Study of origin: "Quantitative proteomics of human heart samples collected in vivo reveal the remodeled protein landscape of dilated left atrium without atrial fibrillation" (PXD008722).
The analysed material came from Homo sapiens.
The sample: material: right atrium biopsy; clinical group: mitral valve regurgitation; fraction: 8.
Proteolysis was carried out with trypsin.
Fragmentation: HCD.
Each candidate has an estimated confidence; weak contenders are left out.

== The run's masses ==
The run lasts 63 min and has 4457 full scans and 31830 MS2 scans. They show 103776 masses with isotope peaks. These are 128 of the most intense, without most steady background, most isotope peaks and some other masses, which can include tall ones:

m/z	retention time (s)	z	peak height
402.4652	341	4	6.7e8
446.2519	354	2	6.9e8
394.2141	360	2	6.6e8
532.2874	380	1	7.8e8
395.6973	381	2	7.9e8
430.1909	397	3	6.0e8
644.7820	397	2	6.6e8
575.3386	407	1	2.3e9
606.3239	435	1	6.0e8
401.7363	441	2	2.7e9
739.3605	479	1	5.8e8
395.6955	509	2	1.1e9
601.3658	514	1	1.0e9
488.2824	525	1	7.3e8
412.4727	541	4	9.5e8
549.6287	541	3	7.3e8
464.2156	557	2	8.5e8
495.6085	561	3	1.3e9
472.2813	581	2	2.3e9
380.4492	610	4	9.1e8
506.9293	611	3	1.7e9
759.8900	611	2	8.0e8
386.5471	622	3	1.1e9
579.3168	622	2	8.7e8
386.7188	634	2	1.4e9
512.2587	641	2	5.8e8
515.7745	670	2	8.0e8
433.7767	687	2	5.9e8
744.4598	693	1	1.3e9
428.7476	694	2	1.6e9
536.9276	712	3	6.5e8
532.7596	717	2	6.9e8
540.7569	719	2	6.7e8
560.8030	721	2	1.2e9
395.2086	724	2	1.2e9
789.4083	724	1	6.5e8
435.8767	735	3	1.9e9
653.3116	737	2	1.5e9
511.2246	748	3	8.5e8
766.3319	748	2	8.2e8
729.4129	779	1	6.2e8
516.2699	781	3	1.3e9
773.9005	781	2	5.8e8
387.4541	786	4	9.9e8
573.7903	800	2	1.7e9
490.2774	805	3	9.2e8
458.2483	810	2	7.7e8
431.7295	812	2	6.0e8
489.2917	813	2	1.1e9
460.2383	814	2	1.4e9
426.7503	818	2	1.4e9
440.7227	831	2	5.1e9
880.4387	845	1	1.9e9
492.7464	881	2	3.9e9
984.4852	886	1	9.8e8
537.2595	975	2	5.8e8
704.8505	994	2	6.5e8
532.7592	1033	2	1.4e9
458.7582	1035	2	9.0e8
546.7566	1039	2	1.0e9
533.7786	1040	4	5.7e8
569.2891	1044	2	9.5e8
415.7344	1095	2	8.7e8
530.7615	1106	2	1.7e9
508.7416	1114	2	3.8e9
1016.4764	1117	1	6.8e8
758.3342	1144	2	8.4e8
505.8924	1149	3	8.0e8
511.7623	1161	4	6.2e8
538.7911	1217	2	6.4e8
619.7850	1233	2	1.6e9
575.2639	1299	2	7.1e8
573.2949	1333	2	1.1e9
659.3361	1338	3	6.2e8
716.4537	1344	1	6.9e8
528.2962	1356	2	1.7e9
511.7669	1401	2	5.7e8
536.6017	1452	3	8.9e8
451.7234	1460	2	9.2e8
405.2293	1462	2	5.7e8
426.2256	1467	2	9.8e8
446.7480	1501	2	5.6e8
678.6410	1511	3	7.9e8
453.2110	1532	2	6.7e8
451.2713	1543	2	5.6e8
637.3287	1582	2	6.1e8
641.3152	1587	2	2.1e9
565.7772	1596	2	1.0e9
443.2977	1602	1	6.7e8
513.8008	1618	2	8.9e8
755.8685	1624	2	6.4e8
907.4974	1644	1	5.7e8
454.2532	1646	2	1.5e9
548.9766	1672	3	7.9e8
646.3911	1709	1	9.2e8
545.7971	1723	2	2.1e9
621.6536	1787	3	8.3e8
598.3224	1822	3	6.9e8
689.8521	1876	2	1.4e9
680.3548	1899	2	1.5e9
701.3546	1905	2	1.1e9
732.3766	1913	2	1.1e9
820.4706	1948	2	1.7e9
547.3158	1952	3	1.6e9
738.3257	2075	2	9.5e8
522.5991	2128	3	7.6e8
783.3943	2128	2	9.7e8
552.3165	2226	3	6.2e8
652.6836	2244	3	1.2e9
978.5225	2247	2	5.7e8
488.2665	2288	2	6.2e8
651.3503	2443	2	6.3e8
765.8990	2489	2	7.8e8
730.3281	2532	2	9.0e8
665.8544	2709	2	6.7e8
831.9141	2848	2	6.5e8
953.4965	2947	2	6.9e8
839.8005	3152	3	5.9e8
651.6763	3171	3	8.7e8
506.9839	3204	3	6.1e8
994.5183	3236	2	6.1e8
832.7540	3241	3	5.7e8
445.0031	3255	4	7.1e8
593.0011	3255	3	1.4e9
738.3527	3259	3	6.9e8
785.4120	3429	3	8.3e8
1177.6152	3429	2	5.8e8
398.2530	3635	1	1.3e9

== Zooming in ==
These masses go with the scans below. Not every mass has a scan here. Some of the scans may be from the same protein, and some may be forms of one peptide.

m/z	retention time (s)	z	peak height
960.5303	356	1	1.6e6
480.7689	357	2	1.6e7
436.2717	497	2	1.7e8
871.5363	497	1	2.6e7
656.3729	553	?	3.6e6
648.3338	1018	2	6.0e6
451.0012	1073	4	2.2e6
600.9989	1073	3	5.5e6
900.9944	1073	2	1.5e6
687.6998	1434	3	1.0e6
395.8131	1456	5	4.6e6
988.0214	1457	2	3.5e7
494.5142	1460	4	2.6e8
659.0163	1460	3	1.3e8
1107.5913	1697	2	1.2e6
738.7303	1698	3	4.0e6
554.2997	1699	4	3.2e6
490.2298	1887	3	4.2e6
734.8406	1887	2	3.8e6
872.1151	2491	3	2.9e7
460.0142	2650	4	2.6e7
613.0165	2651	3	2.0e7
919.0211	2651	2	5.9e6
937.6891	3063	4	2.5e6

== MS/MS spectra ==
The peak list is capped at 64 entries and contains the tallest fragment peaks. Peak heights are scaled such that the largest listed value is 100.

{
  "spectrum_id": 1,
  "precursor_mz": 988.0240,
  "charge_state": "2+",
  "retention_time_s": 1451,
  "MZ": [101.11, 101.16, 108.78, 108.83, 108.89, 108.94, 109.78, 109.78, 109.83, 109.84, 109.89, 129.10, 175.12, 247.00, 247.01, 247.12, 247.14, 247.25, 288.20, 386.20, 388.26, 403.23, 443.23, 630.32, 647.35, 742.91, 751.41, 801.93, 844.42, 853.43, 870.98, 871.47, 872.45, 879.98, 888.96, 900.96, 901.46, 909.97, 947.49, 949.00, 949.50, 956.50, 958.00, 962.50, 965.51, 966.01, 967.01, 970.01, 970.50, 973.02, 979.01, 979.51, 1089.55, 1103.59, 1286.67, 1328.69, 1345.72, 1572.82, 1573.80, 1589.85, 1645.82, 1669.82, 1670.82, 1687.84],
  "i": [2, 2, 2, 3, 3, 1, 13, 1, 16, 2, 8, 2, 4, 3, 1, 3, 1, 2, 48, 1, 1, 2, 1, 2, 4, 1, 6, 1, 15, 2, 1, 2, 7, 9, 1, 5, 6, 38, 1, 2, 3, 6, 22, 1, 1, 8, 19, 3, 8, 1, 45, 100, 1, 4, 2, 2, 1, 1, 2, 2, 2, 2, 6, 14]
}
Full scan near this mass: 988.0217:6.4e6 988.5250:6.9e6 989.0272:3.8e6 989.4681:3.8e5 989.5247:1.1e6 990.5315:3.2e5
Peak annotations: 175.12 (y1) | 288.20 (y2) | 403.23 (y3) | 647.35 (y5) | 1103.59 (y9) | 1345.72 (y11) | 751.41 (y12²⁺) | 879.98 (y14²⁺) | 630.32 (b5) | 872.45 (b7) | 1328.69 (b11) | 1572.82 (b13) | 1687.84 (b14) | 844.42 (b14²⁺) | 900.96 (b15²⁺) | 386.20 (y3-NH3) | 742.91 (y12-NH3²⁺) | 870.98 (y14-H2O²⁺) | 871.47 (y14-NH3²⁺) | 1669.82 (b14-H2O) | 1670.82 (b14-NH3) | 979.01 (precursor-H2O²⁺) | 979.51 (precursor-NH3²⁺) | 901.46 (b15²⁺ isotope)
Potential peptides: {"SEKERLEAQTRPFDIR": "almost certain, 99%"}
Protein: Myosin-6 (MYH6, P13533)

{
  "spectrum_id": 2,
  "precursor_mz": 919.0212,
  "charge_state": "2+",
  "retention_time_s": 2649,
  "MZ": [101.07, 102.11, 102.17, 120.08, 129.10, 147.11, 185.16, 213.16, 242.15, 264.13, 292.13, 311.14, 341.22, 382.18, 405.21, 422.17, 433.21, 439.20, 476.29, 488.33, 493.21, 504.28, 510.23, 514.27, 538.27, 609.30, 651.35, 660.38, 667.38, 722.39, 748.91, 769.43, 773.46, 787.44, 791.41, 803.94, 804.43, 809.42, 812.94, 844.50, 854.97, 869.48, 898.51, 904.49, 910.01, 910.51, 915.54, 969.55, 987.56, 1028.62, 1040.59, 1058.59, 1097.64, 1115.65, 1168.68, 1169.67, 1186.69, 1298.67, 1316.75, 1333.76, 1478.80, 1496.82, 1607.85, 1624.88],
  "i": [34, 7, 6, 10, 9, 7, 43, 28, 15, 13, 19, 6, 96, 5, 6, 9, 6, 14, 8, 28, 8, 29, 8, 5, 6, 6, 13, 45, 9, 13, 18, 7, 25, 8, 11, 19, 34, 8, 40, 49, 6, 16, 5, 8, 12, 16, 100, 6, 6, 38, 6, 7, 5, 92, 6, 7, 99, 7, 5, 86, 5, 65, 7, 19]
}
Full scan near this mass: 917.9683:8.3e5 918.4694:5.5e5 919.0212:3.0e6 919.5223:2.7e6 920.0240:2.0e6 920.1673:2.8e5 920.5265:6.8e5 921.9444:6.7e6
Peak annotations: 147.11 (y1) | 488.33 (y4) | 660.38 (y6) | 773.46 (y7) | 844.50 (y8) | 915.54 (y9) | 1028.62 (y10) | 1115.65 (y11) | 1186.69 (y12) | 1333.76 (y13) | 667.38 (y13²⁺) | 1496.82 (y14) | 748.91 (y14²⁺) | 1624.88 (y15) | 812.94 (y15²⁺) | 869.48 (y16²⁺) | 213.16 (b2) | 341.22 (b3) | 504.28 (b4) | 651.35 (b5) | 722.39 (b6) | 809.42 (b7) | 129.10 (y1-H2O) | 898.51 (y9-NH3) | 1097.64 (y11-H2O) | 1168.68 (y12-H2O) | 1169.67 (y12-NH3) | 1478.80 (y14-H2O) | 1607.85 (y15-NH3) | 803.94 (y15-H2O²⁺) | 804.43 (y15-NH3²⁺) | 791.41 (b7-H2O) | 904.49 (b8-H2O) | 185.16 (a2) | 476.29 (a4) | 910.01 (precursor-H2O²⁺) | 242.15 (internal IQ) | 264.13 (internal QY-CO) | 292.13 (internal QY) | 311.14 (internal YF) | 382.18 (internal YFA) | 405.21 (internal IQY) | 439.20 (internal QYF) | 510.23 (internal QYFA) | 101.07 (imm. Q) | 120.08 (imm. F) | 910.51 (precursor-H2O²⁺ isotope)
Potential peptides: {"VIQYFASIAAIGDRGKK": "almost certain, 99%"}
Protein: Myosin-6 (MYH6, P13533)

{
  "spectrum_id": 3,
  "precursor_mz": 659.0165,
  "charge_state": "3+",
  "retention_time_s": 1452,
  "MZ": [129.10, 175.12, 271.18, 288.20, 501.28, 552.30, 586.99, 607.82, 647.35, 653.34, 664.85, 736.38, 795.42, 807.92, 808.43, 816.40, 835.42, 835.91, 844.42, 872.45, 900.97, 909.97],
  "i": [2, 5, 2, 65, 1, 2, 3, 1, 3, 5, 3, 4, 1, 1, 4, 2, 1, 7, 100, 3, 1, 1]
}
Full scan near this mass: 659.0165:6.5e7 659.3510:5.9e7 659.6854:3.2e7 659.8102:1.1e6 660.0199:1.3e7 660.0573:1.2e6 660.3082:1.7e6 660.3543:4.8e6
Same neutral mass as scan 1, in a different charge state and at about the same time. Shared peaks include that scan's b7, b14²⁺, b15²⁺, y1, y2 and y5.
Peak annotations: 175.12 (y1) | 288.20 (y2) | 647.35 (y5) | 552.30 (y9²⁺) | 586.99 (y14³⁺) | 872.45 (b7) | 664.85 (b11²⁺) | 844.42 (b14²⁺) | 900.97 (b15²⁺) | 271.18 (y2-NH3) | 607.82 (y10-H2O²⁺) | 835.42 (b14-H2O²⁺) | 835.91 (b14-NH3²⁺) | 653.34 (precursor-NH3³⁺)
Potential peptides: {"SEKERLEAQTRPFDIR": "highly likely, 90%"}
Protein: Myosin-6 (MYH6, P13533)

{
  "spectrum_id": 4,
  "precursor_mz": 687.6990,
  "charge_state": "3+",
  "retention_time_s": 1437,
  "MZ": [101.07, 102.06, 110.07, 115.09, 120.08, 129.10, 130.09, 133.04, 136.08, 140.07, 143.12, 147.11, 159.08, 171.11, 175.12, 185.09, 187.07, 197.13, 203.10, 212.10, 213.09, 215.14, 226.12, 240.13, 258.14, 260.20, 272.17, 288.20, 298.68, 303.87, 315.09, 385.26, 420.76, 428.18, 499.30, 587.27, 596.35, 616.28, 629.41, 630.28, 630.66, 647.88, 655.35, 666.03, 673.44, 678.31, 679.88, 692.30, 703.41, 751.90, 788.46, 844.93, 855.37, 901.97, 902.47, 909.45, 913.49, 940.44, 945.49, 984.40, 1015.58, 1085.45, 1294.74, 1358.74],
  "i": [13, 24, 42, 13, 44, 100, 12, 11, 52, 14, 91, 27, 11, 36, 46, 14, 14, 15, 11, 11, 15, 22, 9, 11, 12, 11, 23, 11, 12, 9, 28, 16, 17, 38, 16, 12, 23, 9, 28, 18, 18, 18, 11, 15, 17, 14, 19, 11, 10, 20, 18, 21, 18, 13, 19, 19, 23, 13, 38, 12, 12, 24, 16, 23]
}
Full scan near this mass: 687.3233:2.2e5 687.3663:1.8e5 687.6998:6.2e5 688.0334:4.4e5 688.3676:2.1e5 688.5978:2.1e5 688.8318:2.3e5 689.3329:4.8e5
Peak annotations: 175.12 (y1) | 673.44 (y5) | 788.46 (y6) | 1015.58 (y8) | 1358.74 (y11) | 679.88 (y11²⁺) | 901.97 (y15²⁺) | 945.49 (y16²⁺) | 630.66 (y16³⁺) | 171.11 (b2) | 258.14 (b3) | 499.30 (y8-H2O²⁺) | 1294.74 (y11-CH4SO) | 647.88 (y11-CH4SO²⁺) | 913.49 (y16-CH4SO²⁺) | 240.13 (b3-H2O) | 143.12 (a2) | 666.03 (precursor-CH4SO³⁺) | 102.06 (imm. E) | 902.47 (y15²⁺ isotope)
Potential peptides: {"GLSSDNKPM(+15.99)VNLDKLKER via the M+1 peak": "highly likely, 85%"}
Protein: SAP domain-containing ribonucleoprotein (SARNP, P82979)

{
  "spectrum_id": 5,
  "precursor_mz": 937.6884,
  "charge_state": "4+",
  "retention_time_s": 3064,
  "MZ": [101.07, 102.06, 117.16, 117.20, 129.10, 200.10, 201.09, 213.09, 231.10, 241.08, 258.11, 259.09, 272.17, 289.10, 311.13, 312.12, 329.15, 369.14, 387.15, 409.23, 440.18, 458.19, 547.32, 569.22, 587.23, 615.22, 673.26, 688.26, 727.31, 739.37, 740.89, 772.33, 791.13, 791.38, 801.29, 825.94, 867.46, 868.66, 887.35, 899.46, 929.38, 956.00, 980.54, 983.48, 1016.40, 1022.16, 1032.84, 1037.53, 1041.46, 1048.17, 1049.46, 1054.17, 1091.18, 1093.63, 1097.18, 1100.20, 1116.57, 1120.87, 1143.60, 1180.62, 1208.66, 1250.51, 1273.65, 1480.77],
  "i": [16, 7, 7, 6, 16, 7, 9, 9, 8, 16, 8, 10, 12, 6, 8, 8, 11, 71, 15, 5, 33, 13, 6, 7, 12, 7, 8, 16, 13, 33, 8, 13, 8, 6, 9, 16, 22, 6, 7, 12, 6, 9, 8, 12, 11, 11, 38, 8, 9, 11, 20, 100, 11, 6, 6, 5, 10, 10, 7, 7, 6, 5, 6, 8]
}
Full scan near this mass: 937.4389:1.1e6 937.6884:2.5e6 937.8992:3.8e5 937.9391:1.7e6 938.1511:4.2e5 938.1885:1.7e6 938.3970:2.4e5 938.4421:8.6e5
Peak annotations: 272.17 (y2) | 409.23 (y3) | 739.37 (y6) | 867.46 (y7) | 980.54 (y8) | 1093.63 (y9) | 547.32 (y9²⁺) | 1208.66 (y10) | 1480.77 (y13) | 740.89 (y13²⁺) | 825.94 (y15²⁺) | 899.46 (y16²⁺) | 956.00 (y17²⁺) | 1037.53 (y18²⁺) | 1116.57 (y20²⁺) | 1180.62 (y21²⁺) | 1273.65 (y23²⁺) | 983.48 (y27³⁺) | 1054.17 (y29³⁺) | 1097.18 (y30³⁺) | 1120.87 (y31³⁺) | 259.09 (b2) | 387.15 (b3) | 458.19 (b4) | 587.23 (b5) | 241.08 (b2-H2O) | 369.14 (b3-H2O) | 440.18 (b4-H2O) | 569.22 (b5-H2O) | 102.06 (a1) | 231.10 (a2) | 200.10 (internal QA) | 201.09 (internal AE) | 213.09 (internal PD) | 258.11 (internal EQ) | 311.13 (internal EQA-H2O) | 329.15 (internal EQA) | 615.22 (internal PDGTED) | 101.07 (imm. Q)
Potential peptides: {"EEQAEPDGTEDADKSAYLM(+15.99)GLNSADLLKGLC(+57.02)HPR via the M+1 peak": "almost certain, 99%"}
Protein: Myosin-6 (MYH6, P13533)

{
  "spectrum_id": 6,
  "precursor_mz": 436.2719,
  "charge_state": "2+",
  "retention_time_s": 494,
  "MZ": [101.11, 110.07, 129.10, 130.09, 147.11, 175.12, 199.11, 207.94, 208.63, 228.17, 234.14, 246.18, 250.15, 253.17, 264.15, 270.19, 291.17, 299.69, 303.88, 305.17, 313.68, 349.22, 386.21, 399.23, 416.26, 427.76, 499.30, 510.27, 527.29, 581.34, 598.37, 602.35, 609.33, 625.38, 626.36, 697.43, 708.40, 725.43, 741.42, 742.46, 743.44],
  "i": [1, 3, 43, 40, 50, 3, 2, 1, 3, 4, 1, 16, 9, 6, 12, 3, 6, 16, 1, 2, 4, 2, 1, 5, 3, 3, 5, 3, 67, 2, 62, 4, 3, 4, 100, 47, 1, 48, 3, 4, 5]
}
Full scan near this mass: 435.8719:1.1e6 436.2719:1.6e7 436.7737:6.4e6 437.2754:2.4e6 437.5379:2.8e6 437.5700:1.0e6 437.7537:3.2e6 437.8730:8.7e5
Peak annotations: 147.11 (y1) | 246.18 (y2) | 602.35 (y5) | 270.19 (b2) | 399.23 (b3) | 527.29 (b4) | 264.15 (b4²⁺) | 626.36 (b5) | 313.68 (b5²⁺) | 725.43 (b6) | 129.10 (y1-H2O) | 130.09 (y1-NH3) | 228.17 (y2-H2O) | 741.42 (y6-NH3) | 253.17 (b2-NH3) | 510.27 (b4-NH3) | 609.33 (b5-NH3) | 305.17 (b5-NH3²⁺) | 708.40 (b6-NH3) | 499.30 (a4) | 598.37 (a5) | 697.43 (a6) | 427.76 (precursor-NH3²⁺) | 101.11 (imm. K)
Potential peptides: {"LREQVVK": "almost certain, 99%"}
Protein: Aldo-keto reductase family 1 member B1 (AKR1B1, P15121)

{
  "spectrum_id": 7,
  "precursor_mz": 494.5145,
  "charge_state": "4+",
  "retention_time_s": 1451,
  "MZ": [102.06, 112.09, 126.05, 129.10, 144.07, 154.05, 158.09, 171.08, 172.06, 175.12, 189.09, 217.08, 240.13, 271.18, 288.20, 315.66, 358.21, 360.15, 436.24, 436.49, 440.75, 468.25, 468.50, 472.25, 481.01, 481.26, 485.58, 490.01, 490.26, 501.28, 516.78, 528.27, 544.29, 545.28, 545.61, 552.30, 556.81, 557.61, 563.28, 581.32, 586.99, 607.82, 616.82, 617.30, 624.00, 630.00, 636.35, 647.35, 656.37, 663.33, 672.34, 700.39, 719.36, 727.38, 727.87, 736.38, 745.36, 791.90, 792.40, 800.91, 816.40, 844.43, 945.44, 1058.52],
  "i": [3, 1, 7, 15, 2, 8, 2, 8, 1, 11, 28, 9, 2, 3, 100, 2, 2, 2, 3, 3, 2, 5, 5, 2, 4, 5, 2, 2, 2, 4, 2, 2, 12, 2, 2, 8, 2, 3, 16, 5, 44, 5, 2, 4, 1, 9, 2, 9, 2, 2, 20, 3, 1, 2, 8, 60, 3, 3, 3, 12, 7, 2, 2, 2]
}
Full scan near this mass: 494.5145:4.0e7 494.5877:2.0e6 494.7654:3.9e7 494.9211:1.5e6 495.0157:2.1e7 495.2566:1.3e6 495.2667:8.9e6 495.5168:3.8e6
Same neutral mass as scan 3, at another charge and at about the same time. Recurring here: that scan's b14²⁺, y1, y2, y5, y9²⁺ and y14³⁺.
Peak annotations: 175.12 (y1) | 288.20 (y2) | 647.35 (y5) | 516.78 (y8²⁺) | 552.30 (y9²⁺) | 616.82 (y10²⁺) | 501.28 (y12³⁺) | 544.29 (y13³⁺) | 586.99 (y14³⁺) | 630.00 (y15³⁺) | 217.08 (b2) | 315.66 (b5²⁺) | 472.25 (b8²⁺) | 844.43 (b14²⁺) | 563.28 (b14³⁺) | 158.09 (y1-NH3) | 271.18 (y2-NH3) | 607.82 (y10-H2O²⁺) | 189.09 (a2) | 490.01 (precursor-H2O⁴⁺) | 490.26 (precursor-NH3⁴⁺) | 360.15 (internal PFD) | 102.06 (imm. E) | 112.09 (imm. R-NH3)
Potential peptides: {"SEKERLEAQTRPFDIR": "almost certain, 99%"}
Protein: Myosin-6 (MYH6, P13533)

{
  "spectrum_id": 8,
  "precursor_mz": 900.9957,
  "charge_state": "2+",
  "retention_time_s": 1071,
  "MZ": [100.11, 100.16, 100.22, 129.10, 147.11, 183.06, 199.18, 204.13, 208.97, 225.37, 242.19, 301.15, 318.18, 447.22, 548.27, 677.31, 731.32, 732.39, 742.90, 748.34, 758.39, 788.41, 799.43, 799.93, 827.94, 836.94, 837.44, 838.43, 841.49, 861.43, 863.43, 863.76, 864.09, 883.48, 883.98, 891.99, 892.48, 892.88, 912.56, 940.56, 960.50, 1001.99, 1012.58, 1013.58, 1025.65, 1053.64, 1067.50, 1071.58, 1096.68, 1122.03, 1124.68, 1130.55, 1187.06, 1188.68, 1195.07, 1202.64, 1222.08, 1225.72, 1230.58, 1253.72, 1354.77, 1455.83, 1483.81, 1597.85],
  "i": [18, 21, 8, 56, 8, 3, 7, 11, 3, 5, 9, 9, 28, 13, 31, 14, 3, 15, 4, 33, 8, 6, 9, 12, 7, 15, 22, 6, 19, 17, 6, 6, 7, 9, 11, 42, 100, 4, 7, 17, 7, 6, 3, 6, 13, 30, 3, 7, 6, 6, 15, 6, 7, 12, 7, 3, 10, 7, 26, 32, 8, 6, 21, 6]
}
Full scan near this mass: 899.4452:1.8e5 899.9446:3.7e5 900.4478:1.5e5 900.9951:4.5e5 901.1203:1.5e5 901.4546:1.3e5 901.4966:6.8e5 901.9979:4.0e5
Peak annotations: 147.11 (y1) | 204.13 (y2) | 318.18 (y3) | 447.22 (y4) | 548.27 (y5) | 677.31 (y6) | 748.34 (y7) | 861.43 (y8) | 960.50 (y9) | 1202.64 (y12) | 841.49 (b8) | 940.56 (b9) | 1053.64 (b10) | 1124.68 (b11) | 1253.72 (b12) | 1354.77 (b13) | 1483.81 (b14) | 1597.85 (b15) | 799.43 (b15²⁺) | 827.94 (b16²⁺) | 129.10 (y1-H2O) | 301.15 (y3-NH3) | 731.32 (y7-NH3) | 199.18 (a2) | 912.56 (a9) | 1025.65 (a10) | 1096.68 (a11) | 1225.72 (a12) | 891.99 (precursor-H2O²⁺) | 892.48 (precursor-NH3²⁺) | 799.93 (b15²⁺ isotope)
Potential peptides: {"ILSREGGKVIAETENGK": "almost certain, 99%"}
Protein: Myosin-6 (MYH6, P13533)

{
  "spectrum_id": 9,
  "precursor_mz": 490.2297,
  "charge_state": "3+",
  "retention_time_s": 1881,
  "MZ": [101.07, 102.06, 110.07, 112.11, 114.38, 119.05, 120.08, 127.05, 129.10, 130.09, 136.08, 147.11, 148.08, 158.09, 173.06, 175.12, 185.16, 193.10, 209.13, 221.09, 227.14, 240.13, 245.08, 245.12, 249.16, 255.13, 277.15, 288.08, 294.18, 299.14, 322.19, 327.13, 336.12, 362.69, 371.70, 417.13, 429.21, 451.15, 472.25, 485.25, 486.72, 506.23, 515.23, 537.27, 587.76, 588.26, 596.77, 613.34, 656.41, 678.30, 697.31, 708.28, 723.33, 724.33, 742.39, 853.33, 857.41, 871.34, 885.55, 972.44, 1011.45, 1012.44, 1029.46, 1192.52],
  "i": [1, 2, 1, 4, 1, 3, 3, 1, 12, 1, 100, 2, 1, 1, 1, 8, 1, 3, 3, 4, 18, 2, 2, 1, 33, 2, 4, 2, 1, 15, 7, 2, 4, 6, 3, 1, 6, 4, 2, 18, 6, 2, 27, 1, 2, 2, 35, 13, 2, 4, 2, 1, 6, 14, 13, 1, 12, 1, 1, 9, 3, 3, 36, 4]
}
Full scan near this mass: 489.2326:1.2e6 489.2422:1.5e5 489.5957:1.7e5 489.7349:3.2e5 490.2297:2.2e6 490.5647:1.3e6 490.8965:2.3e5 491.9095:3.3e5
Peak annotations: 175.12 (y1) | 322.19 (y2) | 485.25 (y3) | 613.34 (y4) | 742.39 (y5) | 371.70 (y5²⁺) | 857.41 (y6) | 429.21 (y6²⁺) | 972.44 (y7) | 486.72 (y7²⁺) | 1029.46 (y8) | 515.23 (y8²⁺) | 1192.52 (y9) | 596.77 (y9²⁺) | 678.30 (y10²⁺) | 277.15 (b2) | 158.09 (y1-NH3) | 362.69 (y5-H2O²⁺) | 1011.45 (y8-H2O) | 1012.44 (y8-NH3) | 506.23 (y8-H2O²⁺) | 587.76 (y9-H2O²⁺) | 588.26 (y9-NH3²⁺) | 249.16 (a2) | 173.06 (internal GD) | 193.10 (internal YG-CO) | 221.09 (internal YG) | 245.08 (internal DE) | 288.08 (internal GDD) | 299.14 (internal YY-CO) | 327.13 (internal YY) | 336.12 (internal YGD) | 417.13 (internal GDDE) | 451.15 (internal YGDD) | 102.06 (imm. E) | 120.08 (imm. F) | 136.08 (imm. Y)
Potential peptides: {"LYYGDDEKYFR": "almost certain, 99%"}
Protein: Complement component C8 alpha chain (C8A, P07357)

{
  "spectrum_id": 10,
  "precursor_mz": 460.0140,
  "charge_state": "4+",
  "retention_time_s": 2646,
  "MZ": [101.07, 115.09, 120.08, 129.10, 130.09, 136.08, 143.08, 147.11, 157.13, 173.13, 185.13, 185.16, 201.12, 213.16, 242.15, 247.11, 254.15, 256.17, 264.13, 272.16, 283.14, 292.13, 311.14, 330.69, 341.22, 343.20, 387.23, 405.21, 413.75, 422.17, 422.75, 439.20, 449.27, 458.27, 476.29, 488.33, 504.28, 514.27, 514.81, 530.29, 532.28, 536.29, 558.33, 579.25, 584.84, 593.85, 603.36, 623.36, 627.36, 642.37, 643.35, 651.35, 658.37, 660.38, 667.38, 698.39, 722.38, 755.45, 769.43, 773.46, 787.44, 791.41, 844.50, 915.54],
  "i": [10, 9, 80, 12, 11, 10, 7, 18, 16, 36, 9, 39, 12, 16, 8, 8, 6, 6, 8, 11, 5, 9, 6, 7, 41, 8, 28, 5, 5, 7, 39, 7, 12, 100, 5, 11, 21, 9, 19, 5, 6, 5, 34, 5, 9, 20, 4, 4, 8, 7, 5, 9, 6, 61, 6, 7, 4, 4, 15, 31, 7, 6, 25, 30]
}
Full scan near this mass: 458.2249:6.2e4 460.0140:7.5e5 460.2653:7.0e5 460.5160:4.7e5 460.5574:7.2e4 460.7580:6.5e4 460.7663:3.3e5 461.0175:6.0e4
Same neutral mass as scan 2, in a different charge state and at about the same time. The peaks in common include that scan's b6, y1, y4, y6, y7, y8, y9 and y13²⁺.
Peak annotations: 147.11 (y1) | 488.33 (y4) | 603.36 (y5) | 660.38 (y6) | 330.69 (y6²⁺) | 773.46 (y7) | 387.23 (y7²⁺) | 844.50 (y8) | 422.75 (y8²⁺) | 915.54 (y9) | 458.27 (y9²⁺) | 514.81 (y10²⁺) | 558.33 (y11²⁺) | 593.85 (y12²⁺) | 667.38 (y13²⁺) | 213.16 (b2) | 341.22 (b3) | 504.28 (b4) | 651.35 (b5) | 722.38 (b6) | 129.10 (y1-H2O) | 130.09 (y1-NH3) | 642.37 (y6-H2O) | 643.35 (y6-NH3) | 755.45 (y7-H2O) | 413.75 (y8-H2O²⁺) | 449.27 (y9-H2O²⁺) | 584.84 (y12-H2O²⁺) | 658.37 (y13-H2O²⁺) | 791.41 (b7-H2O) | 185.16 (a2) | 476.29 (a4) | 115.09 (internal AA-CO) | 143.08 (internal AA) | 157.13 (internal IA-CO) | 173.13 (internal SI-CO) | 185.13 (internal IA) | 201.12 (internal SI) | 242.15 (internal IQ) | 254.15 (internal ASI-H2O) | 256.17 (internal IAA) | 264.13 (internal QY-CO) | 272.16 (internal ASI) | 283.14 (internal YF-CO) | 292.13 (internal QY) | 311.14 (internal YF) | 343.20 (internal ASIA) | 405.21 (internal IQY) | 439.20 (internal QYF) | 101.07 (imm. Q) | 120.08 (imm. F) | 136.08 (imm. Y)
Potential peptides: {"VIQYFASIAAIGDRGKK": "almost certain, 99%"}
Protein: Myosin-6 (MYH6, P13533)

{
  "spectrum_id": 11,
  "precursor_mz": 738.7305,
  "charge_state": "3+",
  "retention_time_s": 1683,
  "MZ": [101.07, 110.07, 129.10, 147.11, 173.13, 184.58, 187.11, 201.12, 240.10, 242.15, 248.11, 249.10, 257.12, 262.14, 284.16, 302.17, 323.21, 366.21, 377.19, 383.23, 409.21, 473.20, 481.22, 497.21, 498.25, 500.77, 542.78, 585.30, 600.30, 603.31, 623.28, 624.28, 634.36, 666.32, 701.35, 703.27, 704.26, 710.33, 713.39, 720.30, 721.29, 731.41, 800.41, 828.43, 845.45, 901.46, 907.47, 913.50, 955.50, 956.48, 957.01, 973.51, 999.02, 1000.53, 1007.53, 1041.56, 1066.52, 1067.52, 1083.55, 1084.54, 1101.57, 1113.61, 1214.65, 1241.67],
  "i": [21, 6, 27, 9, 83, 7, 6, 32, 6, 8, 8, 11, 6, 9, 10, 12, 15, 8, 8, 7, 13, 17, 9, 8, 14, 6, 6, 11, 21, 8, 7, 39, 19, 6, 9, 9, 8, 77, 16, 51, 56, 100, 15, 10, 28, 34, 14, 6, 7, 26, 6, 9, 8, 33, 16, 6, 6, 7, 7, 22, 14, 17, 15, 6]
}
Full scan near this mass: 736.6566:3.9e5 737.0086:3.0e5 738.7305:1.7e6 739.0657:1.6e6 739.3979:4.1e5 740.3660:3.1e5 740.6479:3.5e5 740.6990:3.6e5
Peak annotations: 147.11 (y1) | 262.14 (y2) | 409.21 (y3) | 634.36 (y5) | 731.41 (y6) | 366.21 (y6²⁺) | 845.45 (y7) | 973.51 (y8) | 1101.57 (y9) | 1214.65 (y10) | 907.47 (y15²⁺) | 957.01 (y16²⁺) | 1007.53 (y17²⁺) | 201.12 (b2) | 302.17 (b3) | 901.46 (b8) | 1000.53 (b9) | 500.77 (b9²⁺) | 1113.61 (b10) | 1241.67 (b11) | 129.10 (y1-H2O) | 713.39 (y6-H2O) | 828.43 (y7-NH3) | 955.50 (y8-H2O) | 956.48 (y8-NH3) | 1083.55 (y9-H2O) | 1084.54 (y9-NH3) | 542.78 (y9-NH3²⁺) | 999.02 (y17-NH3²⁺) | 284.16 (b3-H2O) | 383.23 (b4-H2O) | 173.13 (a2) | 242.15 (internal LQ) | 257.12 (internal QQ) | 323.21 (internal PPK) | 585.30 (internal PPKFD) | 101.07 (imm. Q)
Potential peptides: {"TVTVKEDQVLQQNPPKFDK": "almost certain, 99%"}
Protein: Myosin-6 (MYH6, P13533)

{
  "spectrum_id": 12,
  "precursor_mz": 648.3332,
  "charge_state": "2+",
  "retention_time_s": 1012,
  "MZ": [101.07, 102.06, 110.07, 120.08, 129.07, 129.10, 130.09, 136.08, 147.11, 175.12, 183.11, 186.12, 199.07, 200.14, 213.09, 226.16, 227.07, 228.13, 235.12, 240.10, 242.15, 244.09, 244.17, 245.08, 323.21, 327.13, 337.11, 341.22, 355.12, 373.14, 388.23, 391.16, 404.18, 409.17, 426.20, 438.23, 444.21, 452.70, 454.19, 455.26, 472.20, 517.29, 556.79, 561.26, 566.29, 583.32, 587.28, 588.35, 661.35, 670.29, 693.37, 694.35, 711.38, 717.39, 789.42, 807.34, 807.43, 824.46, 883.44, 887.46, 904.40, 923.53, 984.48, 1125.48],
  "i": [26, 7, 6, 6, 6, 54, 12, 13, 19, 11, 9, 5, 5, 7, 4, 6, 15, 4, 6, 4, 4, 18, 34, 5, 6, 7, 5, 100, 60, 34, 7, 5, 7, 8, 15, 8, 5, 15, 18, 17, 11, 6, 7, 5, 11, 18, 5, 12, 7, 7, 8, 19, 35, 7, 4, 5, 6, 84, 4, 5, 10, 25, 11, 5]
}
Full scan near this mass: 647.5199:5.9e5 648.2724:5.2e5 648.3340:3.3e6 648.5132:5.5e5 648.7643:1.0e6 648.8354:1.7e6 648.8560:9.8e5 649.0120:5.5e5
Peak annotations: 147.11 (y1) | 244.17 (y2) | 341.22 (y3) | 455.26 (y4) | 583.32 (y5) | 711.38 (y6) | 824.46 (y7) | 923.53 (y8) | 245.08 (b2) | 373.14 (b3) | 472.20 (b4) | 129.10 (y1-H2O) | 130.09 (y1-NH3) | 226.16 (y2-H2O) | 323.21 (y3-H2O) | 438.23 (y4-NH3) | 566.29 (y5-NH3) | 694.35 (y6-NH3) | 807.43 (y7-NH3) | 227.07 (b2-H2O) | 355.12 (b3-H2O) | 454.19 (b4-H2O) | 102.06 (a1) | 444.21 (a4) | 200.14 (internal QV-CO) | 228.13 (internal QV) | 242.15 (internal LQ) | 244.09 (internal DQ) | 101.07 (imm. Q)
Potential peptides: {"EDQVLQQNPPK": "almost certain, 99%"}
Protein: Myosin-6 (MYH6, P13533)

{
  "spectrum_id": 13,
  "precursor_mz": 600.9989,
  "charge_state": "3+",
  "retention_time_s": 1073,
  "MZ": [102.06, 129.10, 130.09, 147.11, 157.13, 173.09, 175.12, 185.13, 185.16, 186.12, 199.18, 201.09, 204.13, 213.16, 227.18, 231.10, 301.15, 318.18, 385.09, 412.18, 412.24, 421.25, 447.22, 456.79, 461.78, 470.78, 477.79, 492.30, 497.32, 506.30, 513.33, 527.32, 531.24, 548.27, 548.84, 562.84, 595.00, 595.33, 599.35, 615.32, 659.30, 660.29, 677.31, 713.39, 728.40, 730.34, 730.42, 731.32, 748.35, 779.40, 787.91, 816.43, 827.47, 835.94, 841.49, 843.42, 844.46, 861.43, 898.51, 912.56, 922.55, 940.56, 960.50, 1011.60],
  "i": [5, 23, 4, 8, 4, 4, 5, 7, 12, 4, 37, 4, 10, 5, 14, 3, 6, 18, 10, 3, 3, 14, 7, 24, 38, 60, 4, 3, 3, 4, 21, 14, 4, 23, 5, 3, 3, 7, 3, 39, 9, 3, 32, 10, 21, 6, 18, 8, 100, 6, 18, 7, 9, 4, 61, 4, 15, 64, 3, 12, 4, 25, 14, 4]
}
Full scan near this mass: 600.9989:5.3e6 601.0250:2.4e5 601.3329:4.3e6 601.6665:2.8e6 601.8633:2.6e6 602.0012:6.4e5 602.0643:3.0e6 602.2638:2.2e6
Same neutral mass as scan 8, at another charge and at about the same time. Recurring here: scan 8's y2, y3, y4, y5, y6, y7, y8 and y9.
Peak annotations: 147.11 (y1) | 204.13 (y2) | 318.18 (y3) | 447.22 (y4) | 548.27 (y5) | 677.31 (y6) | 748.35 (y7) | 861.43 (y8) | 960.50 (y9) | 787.91 (y15²⁺) | 844.46 (y16²⁺) | 227.18 (b2) | 599.35 (b5) | 713.39 (b7) | 841.49 (b8) | 421.25 (b8²⁺) | 940.56 (b9) | 470.78 (b9²⁺) | 527.32 (b10²⁺) | 562.84 (b11²⁺) | 129.10 (y1-H2O) | 130.09 (y1-NH3) | 186.12 (y2-H2O) | 301.15 (y3-NH3) | 531.24 (y5-NH3) | 659.30 (y6-H2O) | 730.34 (y7-H2O) | 731.32 (y7-NH3) | 843.42 (y8-H2O) | 779.40 (y15-NH3²⁺) | 835.94 (y16-NH3²⁺) | 412.24 (b8-H2O²⁺) | 922.55 (b9-H2O) | 461.78 (b9-H2O²⁺) | 199.18 (a2) | 912.56 (a9) | 595.00 (precursor-H2O³⁺) | 595.33 (precursor-NH3³⁺) | 157.13 (internal IA-CO) | 173.09 (internal AE-CO) | 185.13 (internal IA) | 185.16 (internal VI-CO) | 201.09 (internal AE) | 213.16 (internal VI) | 231.10 (internal ET) | 102.06 (imm. E)
Potential peptides: {"ILSREGGKVIAETENGK": "almost certain, 99%"}
Protein: Myosin-6 (MYH6, P13533)

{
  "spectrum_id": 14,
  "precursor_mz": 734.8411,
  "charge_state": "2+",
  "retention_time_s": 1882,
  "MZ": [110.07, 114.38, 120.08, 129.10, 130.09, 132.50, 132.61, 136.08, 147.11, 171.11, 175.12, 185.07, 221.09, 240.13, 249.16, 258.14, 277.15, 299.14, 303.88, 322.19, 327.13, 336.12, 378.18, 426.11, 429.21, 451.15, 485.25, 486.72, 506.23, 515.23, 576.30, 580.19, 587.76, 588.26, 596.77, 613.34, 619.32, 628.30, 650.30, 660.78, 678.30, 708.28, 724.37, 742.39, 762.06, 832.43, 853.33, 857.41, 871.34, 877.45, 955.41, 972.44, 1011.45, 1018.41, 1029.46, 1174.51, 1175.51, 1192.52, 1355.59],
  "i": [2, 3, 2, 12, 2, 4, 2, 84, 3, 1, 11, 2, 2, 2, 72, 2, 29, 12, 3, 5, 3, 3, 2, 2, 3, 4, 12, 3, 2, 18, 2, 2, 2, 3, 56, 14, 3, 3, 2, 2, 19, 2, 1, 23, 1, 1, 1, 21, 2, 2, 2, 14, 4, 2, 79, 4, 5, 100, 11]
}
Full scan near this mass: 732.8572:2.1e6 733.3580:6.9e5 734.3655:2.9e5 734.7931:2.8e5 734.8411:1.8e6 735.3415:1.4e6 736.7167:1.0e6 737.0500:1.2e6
Same neutral mass as scan 9, at another charge and at about the same time. The peaks in common include that scan's y6²⁺, y7, y7²⁺, y8, y8²⁺, y9, y9²⁺ and y10²⁺.
Peak annotations: 175.12 (y1) | 322.19 (y2) | 485.25 (y3) | 613.34 (y4) | 742.39 (y5) | 857.41 (y6) | 429.21 (y6²⁺) | 972.44 (y7) | 486.72 (y7²⁺) | 1029.46 (y8) | 515.23 (y8²⁺) | 1192.52 (y9) | 596.77 (y9²⁺) | 1355.59 (y10) | 678.30 (y10²⁺) | 277.15 (b2) | 724.37 (y5-H2O) | 955.41 (y7-NH3) | 1011.45 (y8-H2O) | 506.23 (y8-H2O²⁺) | 1174.51 (y9-H2O) | 1175.51 (y9-NH3) | 587.76 (y9-H2O²⁺) | 588.26 (y9-NH3²⁺) | 249.16 (a2) | 221.09 (internal YG) | 240.13 (internal EK-H2O) | 258.14 (internal EK) | 299.14 (internal YY-CO) | 327.13 (internal YY) | 336.12 (internal YGD) | 451.15 (internal YGDD) | 120.08 (imm. F) | 136.08 (imm. Y)
Potential peptides: {"LYYGDDEKYFR": "almost certain, 99%"}
Protein: Complement component C8 alpha chain (C8A, P07357)

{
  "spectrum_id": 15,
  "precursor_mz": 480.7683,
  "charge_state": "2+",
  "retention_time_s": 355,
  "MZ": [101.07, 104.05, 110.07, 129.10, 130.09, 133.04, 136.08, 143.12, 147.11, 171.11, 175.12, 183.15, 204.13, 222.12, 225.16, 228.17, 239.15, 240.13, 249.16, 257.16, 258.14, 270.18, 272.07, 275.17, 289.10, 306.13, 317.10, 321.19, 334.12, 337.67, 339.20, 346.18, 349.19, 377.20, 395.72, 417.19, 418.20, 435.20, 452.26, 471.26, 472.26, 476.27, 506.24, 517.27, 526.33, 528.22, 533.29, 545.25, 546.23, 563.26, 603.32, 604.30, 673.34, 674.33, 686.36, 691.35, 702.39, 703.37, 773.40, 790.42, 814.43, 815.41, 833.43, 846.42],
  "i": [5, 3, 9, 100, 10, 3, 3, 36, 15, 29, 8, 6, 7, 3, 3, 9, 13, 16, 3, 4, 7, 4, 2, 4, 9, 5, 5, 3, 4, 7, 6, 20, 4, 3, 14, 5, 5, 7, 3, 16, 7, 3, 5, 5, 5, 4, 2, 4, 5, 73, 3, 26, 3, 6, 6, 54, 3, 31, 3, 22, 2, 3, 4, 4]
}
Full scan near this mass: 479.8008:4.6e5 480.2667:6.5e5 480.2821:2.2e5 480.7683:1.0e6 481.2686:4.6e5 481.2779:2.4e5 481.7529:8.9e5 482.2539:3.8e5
Peak annotations: 147.11 (y1) | 275.17 (y2) | 435.20 (y3) | 506.24 (y4) | 563.26 (y5) | 691.35 (y6) | 346.18 (y6²⁺) | 790.42 (y7) | 395.72 (y7²⁺) | 452.26 (y8²⁺) | 171.11 (b2) | 270.18 (b3) | 526.33 (b6) | 686.36 (b7) | 814.43 (b8) | 129.10 (y1-H2O) | 130.09 (y1-NH3) | 257.16 (y2-H2O) | 258.14 (y2-NH3) | 417.19 (y3-H2O) | 546.23 (y5-NH3) | 674.33 (y6-NH3) | 337.67 (y6-NH3²⁺) | 773.40 (y7-NH3) | 143.12 (a2) | 472.26 (precursor-NH3²⁺) | 228.17 (internal VK) | 289.10 (internal C(+57.02)Q) | 101.07 (imm. Q) | 133.04 (imm. C(cam))
Potential peptides: {"GLVKGAC(+57.02)QK": "almost certain, 99%"}
Protein: Aldo-keto reductase family 1 member B1 (AKR1B1, P15121)

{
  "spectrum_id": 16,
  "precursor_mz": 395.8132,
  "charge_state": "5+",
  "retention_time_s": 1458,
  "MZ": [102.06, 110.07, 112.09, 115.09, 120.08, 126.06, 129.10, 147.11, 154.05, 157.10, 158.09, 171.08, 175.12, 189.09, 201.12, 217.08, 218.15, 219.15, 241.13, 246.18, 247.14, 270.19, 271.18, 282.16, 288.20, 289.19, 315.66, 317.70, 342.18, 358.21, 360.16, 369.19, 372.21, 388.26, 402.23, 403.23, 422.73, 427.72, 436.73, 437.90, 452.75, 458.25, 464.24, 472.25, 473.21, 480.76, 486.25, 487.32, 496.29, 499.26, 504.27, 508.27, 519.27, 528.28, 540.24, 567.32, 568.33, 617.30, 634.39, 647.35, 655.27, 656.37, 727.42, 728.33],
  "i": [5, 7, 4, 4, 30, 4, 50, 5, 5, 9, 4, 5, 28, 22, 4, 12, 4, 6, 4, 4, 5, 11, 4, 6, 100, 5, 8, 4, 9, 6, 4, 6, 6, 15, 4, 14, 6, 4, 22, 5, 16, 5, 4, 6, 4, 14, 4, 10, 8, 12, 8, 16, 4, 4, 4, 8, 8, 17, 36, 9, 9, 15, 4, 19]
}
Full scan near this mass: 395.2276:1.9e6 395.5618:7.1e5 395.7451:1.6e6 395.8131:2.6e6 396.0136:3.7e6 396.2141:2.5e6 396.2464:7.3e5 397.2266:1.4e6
Same neutral mass as scan 7, at another charge and at about the same time. The peaks in common include that scan's b2, b5²⁺, b8²⁺, y1, y2 and y5.
Peak annotations: 175.12 (y1) | 288.20 (y2) | 403.23 (y3) | 647.35 (y5) | 402.23 (y6²⁺) | 452.75 (y7²⁺) | 217.08 (b2) | 315.66 (b5²⁺) | 372.21 (b6²⁺) | 436.73 (b7²⁺) | 472.25 (b8²⁺) | 158.09 (y1-NH3) | 270.19 (y2-H2O) | 271.18 (y2-NH3) | 508.27 (y8-NH3²⁺) | 427.72 (b7-H2O²⁺) | 189.09 (a2) | 360.16 (internal PFD) | 528.28 (internal ERLE) | 102.06 (imm. E) | 112.09 (imm. R-NH3) | 120.08 (imm. F)
Potential peptides: {"SEKERLEAQTRPFDIR": "almost certain, 99%"}
Protein: Myosin-6 (MYH6, P13533)
Likely co-fragmented peptide: GVFVVAAK/2 at m/z 395.74, with 147.11 (y1) | 157.10 (b2) | 218.15 (y2) | 289.19 (y3) | 388.26 (y4) | 487.32 (y5) | 634.39 (y6)

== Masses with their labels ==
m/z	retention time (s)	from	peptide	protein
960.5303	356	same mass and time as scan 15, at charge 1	GLVKGAC(+57.02)QK	AKR1B1
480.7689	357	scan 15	GLVKGAC(+57.02)QK	AKR1B1
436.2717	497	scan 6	LREQVVK	AKR1B1
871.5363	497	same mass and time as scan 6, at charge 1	LREQVVK	AKR1B1
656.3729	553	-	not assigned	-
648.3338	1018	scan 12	EDQVLQQNPPK	MYH6
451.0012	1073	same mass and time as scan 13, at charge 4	ILSREGGKVIAETENGK	MYH6
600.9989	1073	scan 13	ILSREGGKVIAETENGK	MYH6
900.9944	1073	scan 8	ILSREGGKVIAETENGK	MYH6
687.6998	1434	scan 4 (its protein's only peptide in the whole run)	GLSSDNKPM(+15.99)VNLDKLKER via the M+1 peak	SARNP (rests on one peptide)
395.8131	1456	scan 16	SEKERLEAQTRPFDIR	MYH6
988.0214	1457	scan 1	SEKERLEAQTRPFDIR	MYH6
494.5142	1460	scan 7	SEKERLEAQTRPFDIR	MYH6
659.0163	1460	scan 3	SEKERLEAQTRPFDIR	MYH6
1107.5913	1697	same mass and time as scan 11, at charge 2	TVTVKEDQVLQQNPPKFDK	MYH6
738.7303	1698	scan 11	TVTVKEDQVLQQNPPKFDK	MYH6
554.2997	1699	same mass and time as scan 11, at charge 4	TVTVKEDQVLQQNPPKFDK	MYH6
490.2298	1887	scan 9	LYYGDDEKYFR	C8A
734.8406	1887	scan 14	LYYGDDEKYFR	C8A
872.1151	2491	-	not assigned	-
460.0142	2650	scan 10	VIQYFASIAAIGDRGKK	MYH6
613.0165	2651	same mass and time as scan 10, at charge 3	VIQYFASIAAIGDRGKK	MYH6
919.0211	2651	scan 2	VIQYFASIAAIGDRGKK	MYH6
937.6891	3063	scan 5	EEQAEPDGTEDADKSAYLM(+15.99)GLNSADLLKGLC(+57.02)HPR via the M+1 peak	MYH6

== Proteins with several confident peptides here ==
- Scans 1, 2, 3, 5, 7, 8, 10, 11, 12, 13 and 16: 6 peptides of Myosin-6 (MYH6, P13533). These scans cover residues 19-34, 51-86, 191-207 and 371-404 of its 1939 residues.
- Scans 6 and 15: 2 peptides of Aldo-keto reductase family 1 member B1 (AKR1B1, P15121). These scans cover residues 63-69 and 87-95 of its 316 residues.